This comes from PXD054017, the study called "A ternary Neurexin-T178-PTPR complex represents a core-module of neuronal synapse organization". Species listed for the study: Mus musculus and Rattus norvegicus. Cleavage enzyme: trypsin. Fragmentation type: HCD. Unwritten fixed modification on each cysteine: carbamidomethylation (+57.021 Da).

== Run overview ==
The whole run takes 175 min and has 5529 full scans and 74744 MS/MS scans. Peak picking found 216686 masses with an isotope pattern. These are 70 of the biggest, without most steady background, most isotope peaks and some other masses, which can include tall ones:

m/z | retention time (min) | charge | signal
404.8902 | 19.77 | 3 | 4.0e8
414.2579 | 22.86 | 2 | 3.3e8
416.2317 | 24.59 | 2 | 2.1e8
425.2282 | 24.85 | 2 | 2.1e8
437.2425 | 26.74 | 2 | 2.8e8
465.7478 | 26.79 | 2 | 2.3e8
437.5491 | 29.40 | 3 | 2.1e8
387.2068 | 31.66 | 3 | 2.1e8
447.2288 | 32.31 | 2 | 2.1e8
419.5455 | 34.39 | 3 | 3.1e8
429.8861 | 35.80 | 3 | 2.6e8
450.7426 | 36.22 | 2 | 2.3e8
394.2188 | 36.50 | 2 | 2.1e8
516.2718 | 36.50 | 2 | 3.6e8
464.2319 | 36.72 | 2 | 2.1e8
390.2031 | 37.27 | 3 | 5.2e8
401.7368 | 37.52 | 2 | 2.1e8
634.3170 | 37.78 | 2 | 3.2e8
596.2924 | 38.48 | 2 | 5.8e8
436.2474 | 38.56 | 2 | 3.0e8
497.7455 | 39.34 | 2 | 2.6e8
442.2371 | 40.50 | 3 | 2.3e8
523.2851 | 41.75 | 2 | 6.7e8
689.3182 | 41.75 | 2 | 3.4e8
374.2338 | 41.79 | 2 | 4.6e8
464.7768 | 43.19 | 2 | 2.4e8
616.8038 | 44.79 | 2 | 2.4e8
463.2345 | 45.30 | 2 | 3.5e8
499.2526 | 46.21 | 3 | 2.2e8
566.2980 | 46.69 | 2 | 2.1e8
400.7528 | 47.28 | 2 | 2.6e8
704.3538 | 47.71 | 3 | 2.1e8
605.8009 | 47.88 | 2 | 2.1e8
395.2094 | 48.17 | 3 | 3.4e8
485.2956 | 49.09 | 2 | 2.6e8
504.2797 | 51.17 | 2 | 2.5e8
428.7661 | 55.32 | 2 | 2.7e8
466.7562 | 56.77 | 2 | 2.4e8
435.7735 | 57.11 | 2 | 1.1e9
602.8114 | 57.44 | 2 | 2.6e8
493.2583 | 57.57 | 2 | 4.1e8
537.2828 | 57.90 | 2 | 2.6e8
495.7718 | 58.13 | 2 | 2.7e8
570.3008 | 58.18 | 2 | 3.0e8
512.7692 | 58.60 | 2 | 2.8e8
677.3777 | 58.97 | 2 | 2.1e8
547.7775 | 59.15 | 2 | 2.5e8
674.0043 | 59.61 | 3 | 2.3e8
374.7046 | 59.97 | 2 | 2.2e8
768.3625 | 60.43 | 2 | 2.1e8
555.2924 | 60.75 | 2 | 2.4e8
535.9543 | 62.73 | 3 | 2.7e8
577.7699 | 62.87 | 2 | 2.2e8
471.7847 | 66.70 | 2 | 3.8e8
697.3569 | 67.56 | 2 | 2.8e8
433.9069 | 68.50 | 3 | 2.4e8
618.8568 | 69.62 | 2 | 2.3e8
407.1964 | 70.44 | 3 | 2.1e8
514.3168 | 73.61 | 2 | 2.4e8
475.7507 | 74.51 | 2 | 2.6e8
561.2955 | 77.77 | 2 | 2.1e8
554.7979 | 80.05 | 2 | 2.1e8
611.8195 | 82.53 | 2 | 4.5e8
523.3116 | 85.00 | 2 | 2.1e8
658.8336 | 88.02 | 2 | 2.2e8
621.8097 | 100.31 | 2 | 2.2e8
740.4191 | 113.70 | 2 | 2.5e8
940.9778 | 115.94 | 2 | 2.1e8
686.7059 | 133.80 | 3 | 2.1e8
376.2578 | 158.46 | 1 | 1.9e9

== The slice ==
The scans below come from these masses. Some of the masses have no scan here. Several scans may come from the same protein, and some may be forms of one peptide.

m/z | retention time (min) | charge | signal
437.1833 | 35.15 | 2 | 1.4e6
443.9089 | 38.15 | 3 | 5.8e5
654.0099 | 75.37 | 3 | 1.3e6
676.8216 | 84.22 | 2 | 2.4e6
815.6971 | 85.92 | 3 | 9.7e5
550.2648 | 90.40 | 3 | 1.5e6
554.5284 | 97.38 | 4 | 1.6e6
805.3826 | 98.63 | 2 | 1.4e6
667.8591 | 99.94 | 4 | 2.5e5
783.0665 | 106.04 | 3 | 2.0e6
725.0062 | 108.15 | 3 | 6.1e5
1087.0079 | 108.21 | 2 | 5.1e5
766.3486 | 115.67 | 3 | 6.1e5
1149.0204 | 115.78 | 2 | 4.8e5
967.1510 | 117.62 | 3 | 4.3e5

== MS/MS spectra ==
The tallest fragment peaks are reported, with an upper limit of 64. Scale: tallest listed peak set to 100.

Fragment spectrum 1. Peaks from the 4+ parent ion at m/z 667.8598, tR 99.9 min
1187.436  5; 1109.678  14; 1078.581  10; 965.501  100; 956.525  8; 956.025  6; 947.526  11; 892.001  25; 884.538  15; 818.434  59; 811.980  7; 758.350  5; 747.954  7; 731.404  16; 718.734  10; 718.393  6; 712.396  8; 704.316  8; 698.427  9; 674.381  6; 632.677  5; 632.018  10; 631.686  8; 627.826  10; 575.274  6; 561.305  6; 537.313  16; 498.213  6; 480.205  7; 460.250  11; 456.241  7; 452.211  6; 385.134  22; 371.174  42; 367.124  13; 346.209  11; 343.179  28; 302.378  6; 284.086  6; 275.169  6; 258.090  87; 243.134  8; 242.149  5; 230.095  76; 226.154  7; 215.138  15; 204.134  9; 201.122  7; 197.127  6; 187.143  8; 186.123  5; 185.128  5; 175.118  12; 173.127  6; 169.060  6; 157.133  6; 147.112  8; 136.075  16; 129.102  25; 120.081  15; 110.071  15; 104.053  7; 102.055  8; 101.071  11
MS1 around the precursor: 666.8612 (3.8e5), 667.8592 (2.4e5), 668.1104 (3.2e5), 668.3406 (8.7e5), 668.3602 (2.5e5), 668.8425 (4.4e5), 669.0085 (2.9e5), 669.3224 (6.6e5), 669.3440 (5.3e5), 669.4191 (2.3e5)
Peptide: EGDTIELQCQVTGKPKPIILWSR, 99%
Matched peaks:
892.001: y15^2+
385.134: b4-H2O
884.538: y7
1109.678: y9
175.118: y1
101.071: immonium Q
947.526: y16-NH3^2+
718.734: y18^3+ M+1
698.427: y12^2+
102.055: a1
956.525: y16^2+ M+1
747.954: y13^2+
811.980: y14^2+
674.381: y5
561.305: y4
169.060: b2-H2O
956.025: y16^2+
284.086: b3-H2O
498.213: b5-H2O
718.393: y18^3+
758.350: b7

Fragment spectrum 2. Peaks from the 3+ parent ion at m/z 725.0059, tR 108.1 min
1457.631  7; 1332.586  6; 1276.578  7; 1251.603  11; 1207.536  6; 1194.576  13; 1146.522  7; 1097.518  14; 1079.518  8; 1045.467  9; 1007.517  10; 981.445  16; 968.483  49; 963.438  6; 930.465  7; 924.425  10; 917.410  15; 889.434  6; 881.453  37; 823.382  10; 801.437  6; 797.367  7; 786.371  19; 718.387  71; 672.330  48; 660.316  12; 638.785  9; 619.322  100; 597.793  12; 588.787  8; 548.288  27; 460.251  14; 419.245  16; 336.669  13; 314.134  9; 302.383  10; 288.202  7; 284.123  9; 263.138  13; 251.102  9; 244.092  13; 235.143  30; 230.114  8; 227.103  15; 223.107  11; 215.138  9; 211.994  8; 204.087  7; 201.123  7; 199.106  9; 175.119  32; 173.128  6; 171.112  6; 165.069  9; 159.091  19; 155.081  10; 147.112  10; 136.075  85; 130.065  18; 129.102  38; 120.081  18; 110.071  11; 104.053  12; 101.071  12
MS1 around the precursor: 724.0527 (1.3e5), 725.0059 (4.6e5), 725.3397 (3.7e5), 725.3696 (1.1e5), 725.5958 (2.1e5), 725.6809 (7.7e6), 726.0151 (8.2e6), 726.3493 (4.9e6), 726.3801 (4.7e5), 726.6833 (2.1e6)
Peptide: VYSYSLQWTQMNPDAVDR, 99%
Matched peaks:
136.075: immonium Y
672.330: y6
175.119: y1
235.143: a2
786.371: y7
159.091: immonium W
917.410: y8
460.251: y4
336.669: y6^2+
263.138: b2
101.071: immonium Q
104.053: immonium M
1045.467: y9
284.123: int(PDA)
1146.522: y10
1332.586: y11
Likely also present: VKDSTEYTGPESYVAEMIR, 3+, precursor 725.68. Ions: y2 288.202, y3 419.245, y4 548.288, y5 619.322, b6 660.316, y6 718.387, b7 823.382, y7 881.453, b8 924.425, y8 968.483, b9 981.445, y9 1097.518, y10 1194.576, b11 1207.536, y11 1251.603, b13 1457.631

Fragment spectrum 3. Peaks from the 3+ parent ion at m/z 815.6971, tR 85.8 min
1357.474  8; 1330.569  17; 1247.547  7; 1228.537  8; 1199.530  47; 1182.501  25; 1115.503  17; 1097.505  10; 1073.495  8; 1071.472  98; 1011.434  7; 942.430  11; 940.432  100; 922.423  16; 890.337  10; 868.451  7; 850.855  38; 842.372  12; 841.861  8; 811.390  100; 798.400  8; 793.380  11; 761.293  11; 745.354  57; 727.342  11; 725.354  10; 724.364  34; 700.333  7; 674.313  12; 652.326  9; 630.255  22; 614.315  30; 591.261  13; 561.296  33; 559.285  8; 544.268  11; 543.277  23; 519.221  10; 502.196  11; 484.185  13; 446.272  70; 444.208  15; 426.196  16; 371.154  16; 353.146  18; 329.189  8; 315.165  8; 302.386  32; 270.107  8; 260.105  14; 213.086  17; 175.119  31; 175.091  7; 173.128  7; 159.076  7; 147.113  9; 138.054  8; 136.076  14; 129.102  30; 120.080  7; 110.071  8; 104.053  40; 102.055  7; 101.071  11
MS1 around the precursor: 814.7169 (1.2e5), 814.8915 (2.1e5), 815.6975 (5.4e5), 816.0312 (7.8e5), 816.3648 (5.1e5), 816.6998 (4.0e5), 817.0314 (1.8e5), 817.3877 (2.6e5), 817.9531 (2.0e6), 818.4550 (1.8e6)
Peptide: ADKEVAMPDGTMQMESYDGTLR, 99%
Matched peaks:
811.390: y7
940.432: y8
1071.472: y9
446.272: y4
745.354: b7
1199.530: y10
104.053: immonium M
850.855: y15^2+
724.364: y6
561.296: y5
175.119: y1
614.315: b6
1182.501: y10-NH3
543.277: b5
630.255: int(PDGTMQ)
213.086: int(PD)
1115.503: b11
1330.569: y11
922.423: y8-H2O
426.196: b4-H2O
371.154: int(PDGT)
444.208: b4
260.105: int(MQ)
136.076: immonium Y
591.261: y10-H2O^2+
842.372: y15-H2O^2+ M+1
502.196: int(PDGTM)
544.268: y5-NH3
101.071: immonium Q
793.380: y7-H2O
727.342: b7-H2O
1097.505: b11-H2O
1228.537: b12-H2O
270.107: int(PDG)
315.165: b3
841.861: y15-H2O^2+
102.055: immonium E
159.076: a2

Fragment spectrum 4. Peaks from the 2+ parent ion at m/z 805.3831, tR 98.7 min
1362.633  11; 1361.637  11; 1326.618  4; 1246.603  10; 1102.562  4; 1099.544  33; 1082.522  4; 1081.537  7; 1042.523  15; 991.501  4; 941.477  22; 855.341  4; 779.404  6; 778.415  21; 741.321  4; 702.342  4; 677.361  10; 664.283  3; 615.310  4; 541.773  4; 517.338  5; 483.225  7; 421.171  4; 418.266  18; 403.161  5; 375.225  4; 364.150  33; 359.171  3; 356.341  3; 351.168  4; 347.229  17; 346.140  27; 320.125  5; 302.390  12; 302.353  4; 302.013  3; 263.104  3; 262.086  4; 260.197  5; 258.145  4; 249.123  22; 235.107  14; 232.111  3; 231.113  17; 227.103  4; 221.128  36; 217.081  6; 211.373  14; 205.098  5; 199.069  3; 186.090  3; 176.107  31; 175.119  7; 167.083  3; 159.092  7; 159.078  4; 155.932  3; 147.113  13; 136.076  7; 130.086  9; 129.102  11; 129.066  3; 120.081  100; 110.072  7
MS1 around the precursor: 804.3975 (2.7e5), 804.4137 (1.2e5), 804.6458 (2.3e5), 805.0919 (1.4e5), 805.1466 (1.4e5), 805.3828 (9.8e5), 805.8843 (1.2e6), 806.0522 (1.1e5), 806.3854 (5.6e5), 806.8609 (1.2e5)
Peptide: FTDFGTYTCVASLK, 99%
Matched peaks:
120.081: immonium F
221.128: a2
364.150: b3
1099.544: y10
346.140: b3-H2O
249.123: b2
941.477: y8
778.415: y7
418.266: y4
231.113: b2-H2O
347.229: y3
1042.523: y9
235.107: int(DF-CO)
147.113: y1
1362.633: y12 M+1
1361.637: y12
129.102: y1-H2O
1246.603: y11
677.361: y6
130.086: y1-NH3
1081.537: y10-H2O
136.076: immonium Y
217.081: int(TD)
260.197: y2
517.338: y5
205.098: int(FG)
320.125: int(DFG)
258.145: int(VAS)
1082.522: y10-NH3
421.171: int(TDFG)
262.086: int(TC)
159.078: int(GT)
263.104: int(DF)
199.069: int(TD-H2O)

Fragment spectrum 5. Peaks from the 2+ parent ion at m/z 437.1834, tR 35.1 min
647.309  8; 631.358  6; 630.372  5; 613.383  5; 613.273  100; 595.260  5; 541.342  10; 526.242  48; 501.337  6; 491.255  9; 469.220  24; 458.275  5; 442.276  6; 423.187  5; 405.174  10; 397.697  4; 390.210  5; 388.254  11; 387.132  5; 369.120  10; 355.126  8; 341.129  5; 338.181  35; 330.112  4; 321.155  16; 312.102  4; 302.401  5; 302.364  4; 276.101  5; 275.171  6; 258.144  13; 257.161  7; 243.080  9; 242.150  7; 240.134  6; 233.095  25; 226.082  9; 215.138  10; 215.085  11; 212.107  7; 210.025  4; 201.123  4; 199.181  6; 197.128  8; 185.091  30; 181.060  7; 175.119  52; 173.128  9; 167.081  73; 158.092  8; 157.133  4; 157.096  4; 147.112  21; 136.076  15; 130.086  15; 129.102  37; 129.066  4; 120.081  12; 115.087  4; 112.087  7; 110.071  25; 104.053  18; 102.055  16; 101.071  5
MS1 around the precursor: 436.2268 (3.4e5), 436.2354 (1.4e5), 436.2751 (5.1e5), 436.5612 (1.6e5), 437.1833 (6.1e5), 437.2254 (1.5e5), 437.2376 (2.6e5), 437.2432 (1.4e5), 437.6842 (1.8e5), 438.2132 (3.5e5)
Peptide: EMSGMYR, 99%
Matched peaks:
613.273: y5
175.119: y1
526.242: y4
338.181: y2
233.095: a2
469.220: y3
104.053: immonium M
102.055: a1
321.155: y2-NH3
136.076: immonium Y
243.080: b2-H2O
158.092: y1-NH3
112.087: immonium R-NH3
276.101: int(MSG)
595.260: y5-H2O
387.132: b4-H2O
330.112: b3-H2O

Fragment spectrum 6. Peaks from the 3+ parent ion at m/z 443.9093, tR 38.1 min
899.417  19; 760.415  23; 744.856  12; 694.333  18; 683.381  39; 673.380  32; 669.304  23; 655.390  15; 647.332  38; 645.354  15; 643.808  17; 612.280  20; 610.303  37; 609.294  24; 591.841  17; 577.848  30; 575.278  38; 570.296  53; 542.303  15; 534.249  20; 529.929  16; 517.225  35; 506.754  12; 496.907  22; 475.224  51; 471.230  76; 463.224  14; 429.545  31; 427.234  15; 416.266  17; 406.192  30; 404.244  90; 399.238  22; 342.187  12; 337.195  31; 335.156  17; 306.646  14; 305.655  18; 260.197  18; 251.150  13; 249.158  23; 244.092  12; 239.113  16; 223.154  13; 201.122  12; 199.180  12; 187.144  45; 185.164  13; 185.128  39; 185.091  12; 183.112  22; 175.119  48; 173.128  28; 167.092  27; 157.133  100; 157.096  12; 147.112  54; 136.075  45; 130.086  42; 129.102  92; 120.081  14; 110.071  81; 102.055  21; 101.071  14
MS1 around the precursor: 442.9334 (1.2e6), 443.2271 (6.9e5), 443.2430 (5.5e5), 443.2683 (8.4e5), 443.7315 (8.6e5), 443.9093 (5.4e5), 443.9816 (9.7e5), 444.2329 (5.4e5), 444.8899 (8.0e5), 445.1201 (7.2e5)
Peptide: RGQEVLLQGSDK, 99%
Matched peaks:
129.102: y1-H2O
471.230: b4
147.112: y1
570.296: b5
130.086: y1-NH3
683.381: b6
647.332: y6
517.225: y5-NH3
406.192: y4
760.415: y7
102.055: immonium E
534.249: y5
655.390: a6
542.303: a5
101.071: immonium Q
342.187: b3

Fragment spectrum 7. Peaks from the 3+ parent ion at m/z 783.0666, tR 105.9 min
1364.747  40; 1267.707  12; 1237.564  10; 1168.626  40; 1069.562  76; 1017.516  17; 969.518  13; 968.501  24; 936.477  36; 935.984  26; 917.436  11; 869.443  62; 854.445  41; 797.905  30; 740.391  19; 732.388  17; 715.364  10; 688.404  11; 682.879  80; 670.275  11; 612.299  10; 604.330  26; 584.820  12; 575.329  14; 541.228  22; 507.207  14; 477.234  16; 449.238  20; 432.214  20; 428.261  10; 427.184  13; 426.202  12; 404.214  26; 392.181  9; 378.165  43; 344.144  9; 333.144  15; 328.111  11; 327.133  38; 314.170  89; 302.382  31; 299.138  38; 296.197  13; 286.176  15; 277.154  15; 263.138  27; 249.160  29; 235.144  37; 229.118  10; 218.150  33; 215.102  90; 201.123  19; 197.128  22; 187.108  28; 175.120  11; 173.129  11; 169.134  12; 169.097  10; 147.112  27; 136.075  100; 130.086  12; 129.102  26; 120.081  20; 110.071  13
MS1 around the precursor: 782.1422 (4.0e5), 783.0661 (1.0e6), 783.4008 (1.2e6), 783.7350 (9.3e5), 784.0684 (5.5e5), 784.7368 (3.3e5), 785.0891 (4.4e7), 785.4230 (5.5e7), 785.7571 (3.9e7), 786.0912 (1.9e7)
Peptide: VDVYYLDDPVVTVHQSIGEAK, 99%
Matched peaks:
136.075: immonium Y
215.102: b2
314.170: b3
682.879: y13^2+
1069.562: y10
869.443: y8
378.165: int(DVY)
854.445: y16^2+
1168.626: y11
1364.747: y13
299.138: int(YY-CO)
327.133: int(YY)
235.144: int(VY-CO)
936.477: y17^2+ M+1
218.150: y2
797.905: y15^2+
249.160: int(YL-CO)
187.108: a2
263.138: int(VY)
147.112: y1
935.984: y17^2+
604.330: y6
129.102: y1-H2O
404.214: y4
968.501: y9
197.128: int(PV)
541.228: int(DVYY)
449.238: a4
740.391: y14^2+
201.123: y2-NH3
732.388: y7
1017.516: y18^2+
477.234: b4
277.154: int(YL)
286.176: a3
507.207: int(YLDD)
969.518: y9 M+1
296.197: int(PVV)
110.071: immonium H
427.184: int(DDPV)
169.134: int(PV-CO)
584.820: y11^2+
1267.707: y12
130.086: y1-NH3
426.202: int(VYY)
328.111: int(DDP)
229.118: int(LD)
715.364: y7-NH3
392.181: int(YLD)
344.144: int(LDD)

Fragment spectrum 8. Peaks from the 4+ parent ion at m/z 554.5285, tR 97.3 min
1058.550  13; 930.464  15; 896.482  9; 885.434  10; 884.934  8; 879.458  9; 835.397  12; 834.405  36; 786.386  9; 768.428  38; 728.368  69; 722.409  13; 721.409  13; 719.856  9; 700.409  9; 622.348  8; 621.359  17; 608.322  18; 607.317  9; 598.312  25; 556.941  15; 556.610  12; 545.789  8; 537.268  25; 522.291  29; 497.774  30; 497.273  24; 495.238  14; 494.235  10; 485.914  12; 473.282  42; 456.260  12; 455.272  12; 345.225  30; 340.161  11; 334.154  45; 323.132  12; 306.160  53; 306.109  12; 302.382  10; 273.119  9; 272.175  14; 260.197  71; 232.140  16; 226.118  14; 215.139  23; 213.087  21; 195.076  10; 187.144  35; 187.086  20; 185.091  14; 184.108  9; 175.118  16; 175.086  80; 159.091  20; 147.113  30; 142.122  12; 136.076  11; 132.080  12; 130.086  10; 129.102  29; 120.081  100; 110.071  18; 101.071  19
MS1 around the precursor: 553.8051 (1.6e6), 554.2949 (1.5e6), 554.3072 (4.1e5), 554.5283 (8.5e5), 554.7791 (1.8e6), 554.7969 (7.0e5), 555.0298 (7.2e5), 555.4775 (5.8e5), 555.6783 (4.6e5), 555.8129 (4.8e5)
Peptide: FWITPDPYHKDDNIQIGR, 99%
Matched peaks:
120.081: immonium F
728.368: y12^2+
306.160: a2
334.154: b2
473.282: y4
834.405: y14^2+
187.144: int(IT-CO)
345.225: y3
598.312: y10^2+
215.139: int(IT)
213.087: int(PD)
159.091: immonium W
101.071: immonium Q
110.071: immonium H
232.140: y2
175.118: y1
556.941: y14^3+ M+1
930.464: y8
185.091: int(PD-CO)
1058.550: y9
556.610: y14^3+
455.272: y4-H2O
485.914: y12^3+
456.260: y4-NH3
136.076: immonium Y
885.434: y15^2+ M+1
700.409: y6
719.856: y12-NH3^2+
884.934: y15^2+

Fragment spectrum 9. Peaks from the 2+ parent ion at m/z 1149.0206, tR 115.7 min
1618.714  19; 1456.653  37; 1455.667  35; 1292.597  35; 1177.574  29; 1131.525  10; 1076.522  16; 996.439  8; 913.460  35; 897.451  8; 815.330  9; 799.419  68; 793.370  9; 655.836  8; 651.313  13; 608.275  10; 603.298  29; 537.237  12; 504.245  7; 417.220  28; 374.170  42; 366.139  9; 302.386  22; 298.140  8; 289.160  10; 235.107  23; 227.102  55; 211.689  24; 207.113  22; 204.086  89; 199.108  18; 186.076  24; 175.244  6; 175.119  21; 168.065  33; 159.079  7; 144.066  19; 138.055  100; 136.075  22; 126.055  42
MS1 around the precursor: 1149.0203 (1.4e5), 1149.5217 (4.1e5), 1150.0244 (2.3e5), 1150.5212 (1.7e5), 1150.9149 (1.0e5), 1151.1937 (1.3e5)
Peptide: AYAPEFYYDTYNPVWQNR, 99%
Matched peaks:
799.419: y6
374.170: int(PEF)
1456.653: y11 M+1
1455.667: y11
913.460: y7
1292.597: y10
603.298: y4
1177.574: y9
417.220: y3
235.107: b2
207.113: a2
136.075: immonium Y
175.119: y1
1618.714: y12
1076.522: y8
537.237: int(PEFY)
289.160: y2
815.330: int(PEFYYD)
298.140: int(APE)
996.439: y15^2+

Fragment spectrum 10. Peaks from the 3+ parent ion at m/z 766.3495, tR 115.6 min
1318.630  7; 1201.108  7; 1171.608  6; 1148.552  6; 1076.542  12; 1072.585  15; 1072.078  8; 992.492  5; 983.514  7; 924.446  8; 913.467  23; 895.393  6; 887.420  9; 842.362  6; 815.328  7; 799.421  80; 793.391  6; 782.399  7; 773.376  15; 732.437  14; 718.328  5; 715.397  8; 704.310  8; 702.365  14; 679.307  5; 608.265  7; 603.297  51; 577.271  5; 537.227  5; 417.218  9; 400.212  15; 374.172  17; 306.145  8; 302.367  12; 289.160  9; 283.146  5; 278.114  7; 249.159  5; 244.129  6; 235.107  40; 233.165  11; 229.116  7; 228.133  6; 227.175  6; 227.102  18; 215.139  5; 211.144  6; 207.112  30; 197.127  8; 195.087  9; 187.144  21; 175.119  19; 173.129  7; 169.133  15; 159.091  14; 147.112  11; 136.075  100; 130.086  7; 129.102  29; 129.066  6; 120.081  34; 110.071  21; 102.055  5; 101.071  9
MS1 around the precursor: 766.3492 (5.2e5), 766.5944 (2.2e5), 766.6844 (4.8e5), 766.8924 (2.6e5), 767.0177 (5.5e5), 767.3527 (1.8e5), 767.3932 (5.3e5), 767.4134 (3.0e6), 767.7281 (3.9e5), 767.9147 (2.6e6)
Same neutral mass as scan 9, in a different charge state and at about the same time. Recurring here: scan 9's b2, y1, y2, y3, y4, y6, y7 and y8.
Peptide: AYAPEFYYDTYNPVWQNR, 99%
Matched peaks:
136.075: immonium Y
799.421: y6
603.297: y4
235.107: b2
120.081: immonium F
207.112: a2
913.467: y7
175.119: y1
227.102: int(PE)
374.172: int(PEF)
400.212: y6^2+
169.133: int(PV-CO)
702.365: y5
159.091: immonium W
1076.542: y8
417.218: y3
101.071: immonium Q
289.160: y2
306.145: b3
197.127: int(PV)
278.114: int(YN)
782.399: y6-NH3
815.328: int(PEFYYD)
842.362: b7
679.307: b6
537.227: int(PEFY)
102.055: immonium E

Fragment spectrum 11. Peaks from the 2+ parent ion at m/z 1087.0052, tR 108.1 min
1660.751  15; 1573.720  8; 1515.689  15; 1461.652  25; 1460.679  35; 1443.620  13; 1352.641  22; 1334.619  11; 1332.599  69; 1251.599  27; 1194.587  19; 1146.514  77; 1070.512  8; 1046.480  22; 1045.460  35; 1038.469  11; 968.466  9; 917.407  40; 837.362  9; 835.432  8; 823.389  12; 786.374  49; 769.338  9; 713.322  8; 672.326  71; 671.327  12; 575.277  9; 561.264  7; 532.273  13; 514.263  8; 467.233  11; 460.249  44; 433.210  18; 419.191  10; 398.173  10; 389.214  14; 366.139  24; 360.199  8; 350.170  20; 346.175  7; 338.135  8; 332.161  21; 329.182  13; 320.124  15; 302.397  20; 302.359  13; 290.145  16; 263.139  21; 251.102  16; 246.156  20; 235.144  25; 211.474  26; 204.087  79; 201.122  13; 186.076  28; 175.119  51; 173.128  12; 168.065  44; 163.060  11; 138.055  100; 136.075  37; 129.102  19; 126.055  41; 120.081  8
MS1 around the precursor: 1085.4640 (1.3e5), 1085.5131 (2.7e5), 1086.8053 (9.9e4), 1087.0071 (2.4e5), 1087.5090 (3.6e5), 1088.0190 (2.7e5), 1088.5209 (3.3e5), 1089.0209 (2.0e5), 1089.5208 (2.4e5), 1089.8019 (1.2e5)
Same neutral mass as scan 2, in a different charge state and at about the same time. The peaks in common include scan 2's y1, y4, y6, y7, y8, y9, y10 and y11.
Peptide: VYSYSLQWTQMNPDAVDR, 99%
Matched peaks:
1146.514: y10
672.326: y6
1332.599: y11
175.119: y1
786.374: y7
460.249: y4
917.407: y8
136.075: immonium Y
1045.460: y9
235.144: a2
1046.480: y9 M+1
263.139: b2
332.161: b3-H2O
350.170: b3
290.145: y2
251.102: int(YS)
320.124: int(SYS-H2O)
1660.751: y14
389.214: y3
201.122: int(SL)
1443.620: y12-NH3
329.182: int(SLQ)
823.389: b7-H2O
173.128: int(SL-CO)
575.277: y5
769.338: y7-NH3
1573.720: y13
338.135: int(SYS)

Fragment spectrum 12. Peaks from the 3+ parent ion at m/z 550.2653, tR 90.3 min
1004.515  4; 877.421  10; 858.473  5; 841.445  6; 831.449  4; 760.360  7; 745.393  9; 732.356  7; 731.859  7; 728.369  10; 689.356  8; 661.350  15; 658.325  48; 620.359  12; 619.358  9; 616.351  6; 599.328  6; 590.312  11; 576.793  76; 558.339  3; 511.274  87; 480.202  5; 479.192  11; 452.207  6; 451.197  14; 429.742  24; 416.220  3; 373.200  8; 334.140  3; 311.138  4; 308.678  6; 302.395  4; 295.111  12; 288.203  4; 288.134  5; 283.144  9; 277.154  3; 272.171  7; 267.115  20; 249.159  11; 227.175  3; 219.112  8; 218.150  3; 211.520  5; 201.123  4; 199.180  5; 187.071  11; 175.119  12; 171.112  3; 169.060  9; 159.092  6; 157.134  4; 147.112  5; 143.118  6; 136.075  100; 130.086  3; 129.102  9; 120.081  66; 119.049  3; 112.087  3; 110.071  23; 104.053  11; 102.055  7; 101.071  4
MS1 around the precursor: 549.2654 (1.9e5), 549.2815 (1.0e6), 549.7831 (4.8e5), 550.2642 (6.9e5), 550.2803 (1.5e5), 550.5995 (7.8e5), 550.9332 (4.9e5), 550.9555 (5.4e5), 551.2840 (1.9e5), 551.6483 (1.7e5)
Peptide: EGFYMYIETSRPR, 99%
Matched peaks:
136.075: immonium Y
511.274: y8^2+
576.793: y9^2+
120.081: immonium F
658.325: y10^2+
429.742: y7^2+
267.115: int(YM-CO)
295.111: int(YM)
175.119: y1
479.192: b4-H2O
249.159: int(YI-CO)
104.053: immonium M
187.071: b2
728.369: y6-NH3
283.144: int(FY-CO)
169.060: b2-H2O
745.393: y6
373.200: y6^2+
272.171: y2
732.356: y11^2+ M+1
102.055: a1
731.859: y11^2+
841.445: y7-NH3
616.351: y5
599.328: y5-NH3
308.678: y5^2+
858.473: y7
480.202: b4-H2O M+1
1004.515: y8-NH3
311.138: int(FY)
334.140: b3
277.154: int(YI)
112.087: immonium R-NH3

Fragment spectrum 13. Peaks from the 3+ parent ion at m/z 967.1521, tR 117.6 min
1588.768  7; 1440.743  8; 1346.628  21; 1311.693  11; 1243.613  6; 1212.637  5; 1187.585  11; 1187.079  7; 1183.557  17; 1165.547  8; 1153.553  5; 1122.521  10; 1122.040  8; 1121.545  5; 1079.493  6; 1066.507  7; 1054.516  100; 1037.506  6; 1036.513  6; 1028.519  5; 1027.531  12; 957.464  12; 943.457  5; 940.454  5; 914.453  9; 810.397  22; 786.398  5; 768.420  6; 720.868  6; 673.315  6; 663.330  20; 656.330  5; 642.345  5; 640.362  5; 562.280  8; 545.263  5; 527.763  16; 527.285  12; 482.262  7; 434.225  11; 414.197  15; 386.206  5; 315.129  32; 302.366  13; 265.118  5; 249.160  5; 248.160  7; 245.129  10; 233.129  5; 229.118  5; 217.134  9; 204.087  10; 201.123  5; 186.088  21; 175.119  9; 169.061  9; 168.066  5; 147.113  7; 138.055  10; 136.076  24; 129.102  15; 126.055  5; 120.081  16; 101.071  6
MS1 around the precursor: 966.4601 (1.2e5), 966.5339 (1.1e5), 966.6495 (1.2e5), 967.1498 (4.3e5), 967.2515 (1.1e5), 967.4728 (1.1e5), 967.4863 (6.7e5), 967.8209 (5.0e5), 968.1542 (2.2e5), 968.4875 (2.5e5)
Peptide: GQEVLLQGSDKGVEIYEPFFTQGETK, 99%
Matched peaks:
1054.516: y9
315.129: b3
136.076: immonium Y
810.397: y7
186.088: b2
1346.628: y11
663.330: y6
1183.557: y10
527.763: y9^2+
120.081: immonium F
414.197: b4
129.102: y1-H2O
527.285: b5
957.464: y8
1311.693: b13
434.225: y4
1187.585: y21^2+ M+1
245.129: int(PF)
914.453: b17-H2O^2+
169.061: b2-NH3
217.134: int(PF-CO)
1165.547: y10-H2O
562.280: y5
1122.040: y20-NH3^2+
1440.743: b14
248.160: y2
1588.768: y13
1066.507: y19^2+
147.113: y1
1187.079: y21^2+
720.868: b14^2+
1037.506: y9-NH3
101.071: immonium Q
768.420: b7
1243.613: y22^2+
1036.513: y9-H2O
640.362: b6
1121.545: y20-H2O^2+
545.263: y5-NH3
201.123: int(EV-CO)
229.118: int(EV)
1212.637: b12
386.206: a4
940.454: y8-NH3

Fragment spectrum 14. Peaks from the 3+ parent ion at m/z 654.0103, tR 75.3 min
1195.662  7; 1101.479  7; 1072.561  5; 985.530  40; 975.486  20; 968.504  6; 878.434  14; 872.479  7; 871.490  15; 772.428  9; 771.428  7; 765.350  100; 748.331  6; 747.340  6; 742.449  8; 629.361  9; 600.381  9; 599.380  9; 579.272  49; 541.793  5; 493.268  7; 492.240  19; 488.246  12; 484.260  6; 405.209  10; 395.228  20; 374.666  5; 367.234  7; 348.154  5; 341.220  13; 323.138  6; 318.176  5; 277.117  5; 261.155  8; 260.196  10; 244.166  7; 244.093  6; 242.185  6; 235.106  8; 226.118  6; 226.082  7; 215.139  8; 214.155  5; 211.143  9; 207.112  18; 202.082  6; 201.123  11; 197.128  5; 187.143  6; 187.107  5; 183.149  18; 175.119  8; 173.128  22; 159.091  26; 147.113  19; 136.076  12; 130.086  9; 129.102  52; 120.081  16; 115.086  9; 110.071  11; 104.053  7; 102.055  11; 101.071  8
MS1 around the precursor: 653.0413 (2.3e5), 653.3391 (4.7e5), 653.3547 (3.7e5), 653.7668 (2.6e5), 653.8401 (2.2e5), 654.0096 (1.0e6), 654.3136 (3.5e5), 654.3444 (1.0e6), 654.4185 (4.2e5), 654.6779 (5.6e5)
Peptide: LKGQTTIENPLWSSSGNK, 99%
Matched peaks:
765.350: y7
129.102: y1-H2O
579.272: y6
985.530: b9
159.091: immonium W
975.486: y9
492.240: y5
147.113: y1
183.149: int(PL-CO)
871.490: b8
878.434: y8
488.246: y9^2+
102.055: immonium E
405.209: y4
211.143: int(PL)
629.361: b6
130.086: y1-NH3
742.449: b7
215.139: int(TI)
261.155: y2
101.071: immonium Q
1195.662: b11
226.082: int(EN-H2O)
493.268: b9^2+
872.479: b8 M+1
748.331: y7-NH3
187.143: int(TI-CO)
244.093: int(EN)
968.504: b9-NH3
242.185: b2
747.340: y7-H2O
484.260: b9-H2O^2+
374.666: y7-NH3^2+
197.128: int(TI-H2O)
318.176: y3
541.793: b10^2+

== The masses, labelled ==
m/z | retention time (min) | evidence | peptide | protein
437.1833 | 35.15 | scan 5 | EMSGMYR | Mdga2
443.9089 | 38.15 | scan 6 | RGQEVLLQGSDK | Mdga2
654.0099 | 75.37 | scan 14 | LKGQTTIENPLWSSSGNK | Mdga2
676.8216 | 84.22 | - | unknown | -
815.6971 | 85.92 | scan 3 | ADKEVAMPDGTMQMESYDGTLR | Mdga2
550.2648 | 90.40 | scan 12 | EGFYMYIETSRPR | Mdga2
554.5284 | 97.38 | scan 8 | FWITPDPYHKDDNIQIGR | Mdga2
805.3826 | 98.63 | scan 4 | FTDFGTYTCVASLK | Mdga2
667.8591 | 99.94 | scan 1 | EGDTIELQCQVTGKPKPIILWSR | Mdga2
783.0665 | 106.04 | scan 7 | VDVYYLDDPVVTVHQSIGEAK | Mdga2
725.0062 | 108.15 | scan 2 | VYSYSLQWTQMNPDAVDR | Mdga2
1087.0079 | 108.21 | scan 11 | VYSYSLQWTQMNPDAVDR | Mdga2
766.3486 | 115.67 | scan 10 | AYAPEFYYDTYNPVWQNR | Mdga2
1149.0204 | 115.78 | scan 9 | AYAPEFYYDTYNPVWQNR | Mdga2
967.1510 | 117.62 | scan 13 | GQEVLLQGSDKGVEIYEPFFTQGETK | Mdga2

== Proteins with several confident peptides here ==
- Scans 1, 2, 3, 4, 5, 6, 7, 8, 9, 10, 11, 12, 13 and 14: 12 peptides of MAM domain-containing glycosylphosphatidylinositol anchor protein 2 (Mdga2, P60755). These scans cover residues 126-146, 173-199, 336-353, 409-422, 457-501, 508-514, 630-647, 650-667, 788-800 and 850-867 of its 949 residues.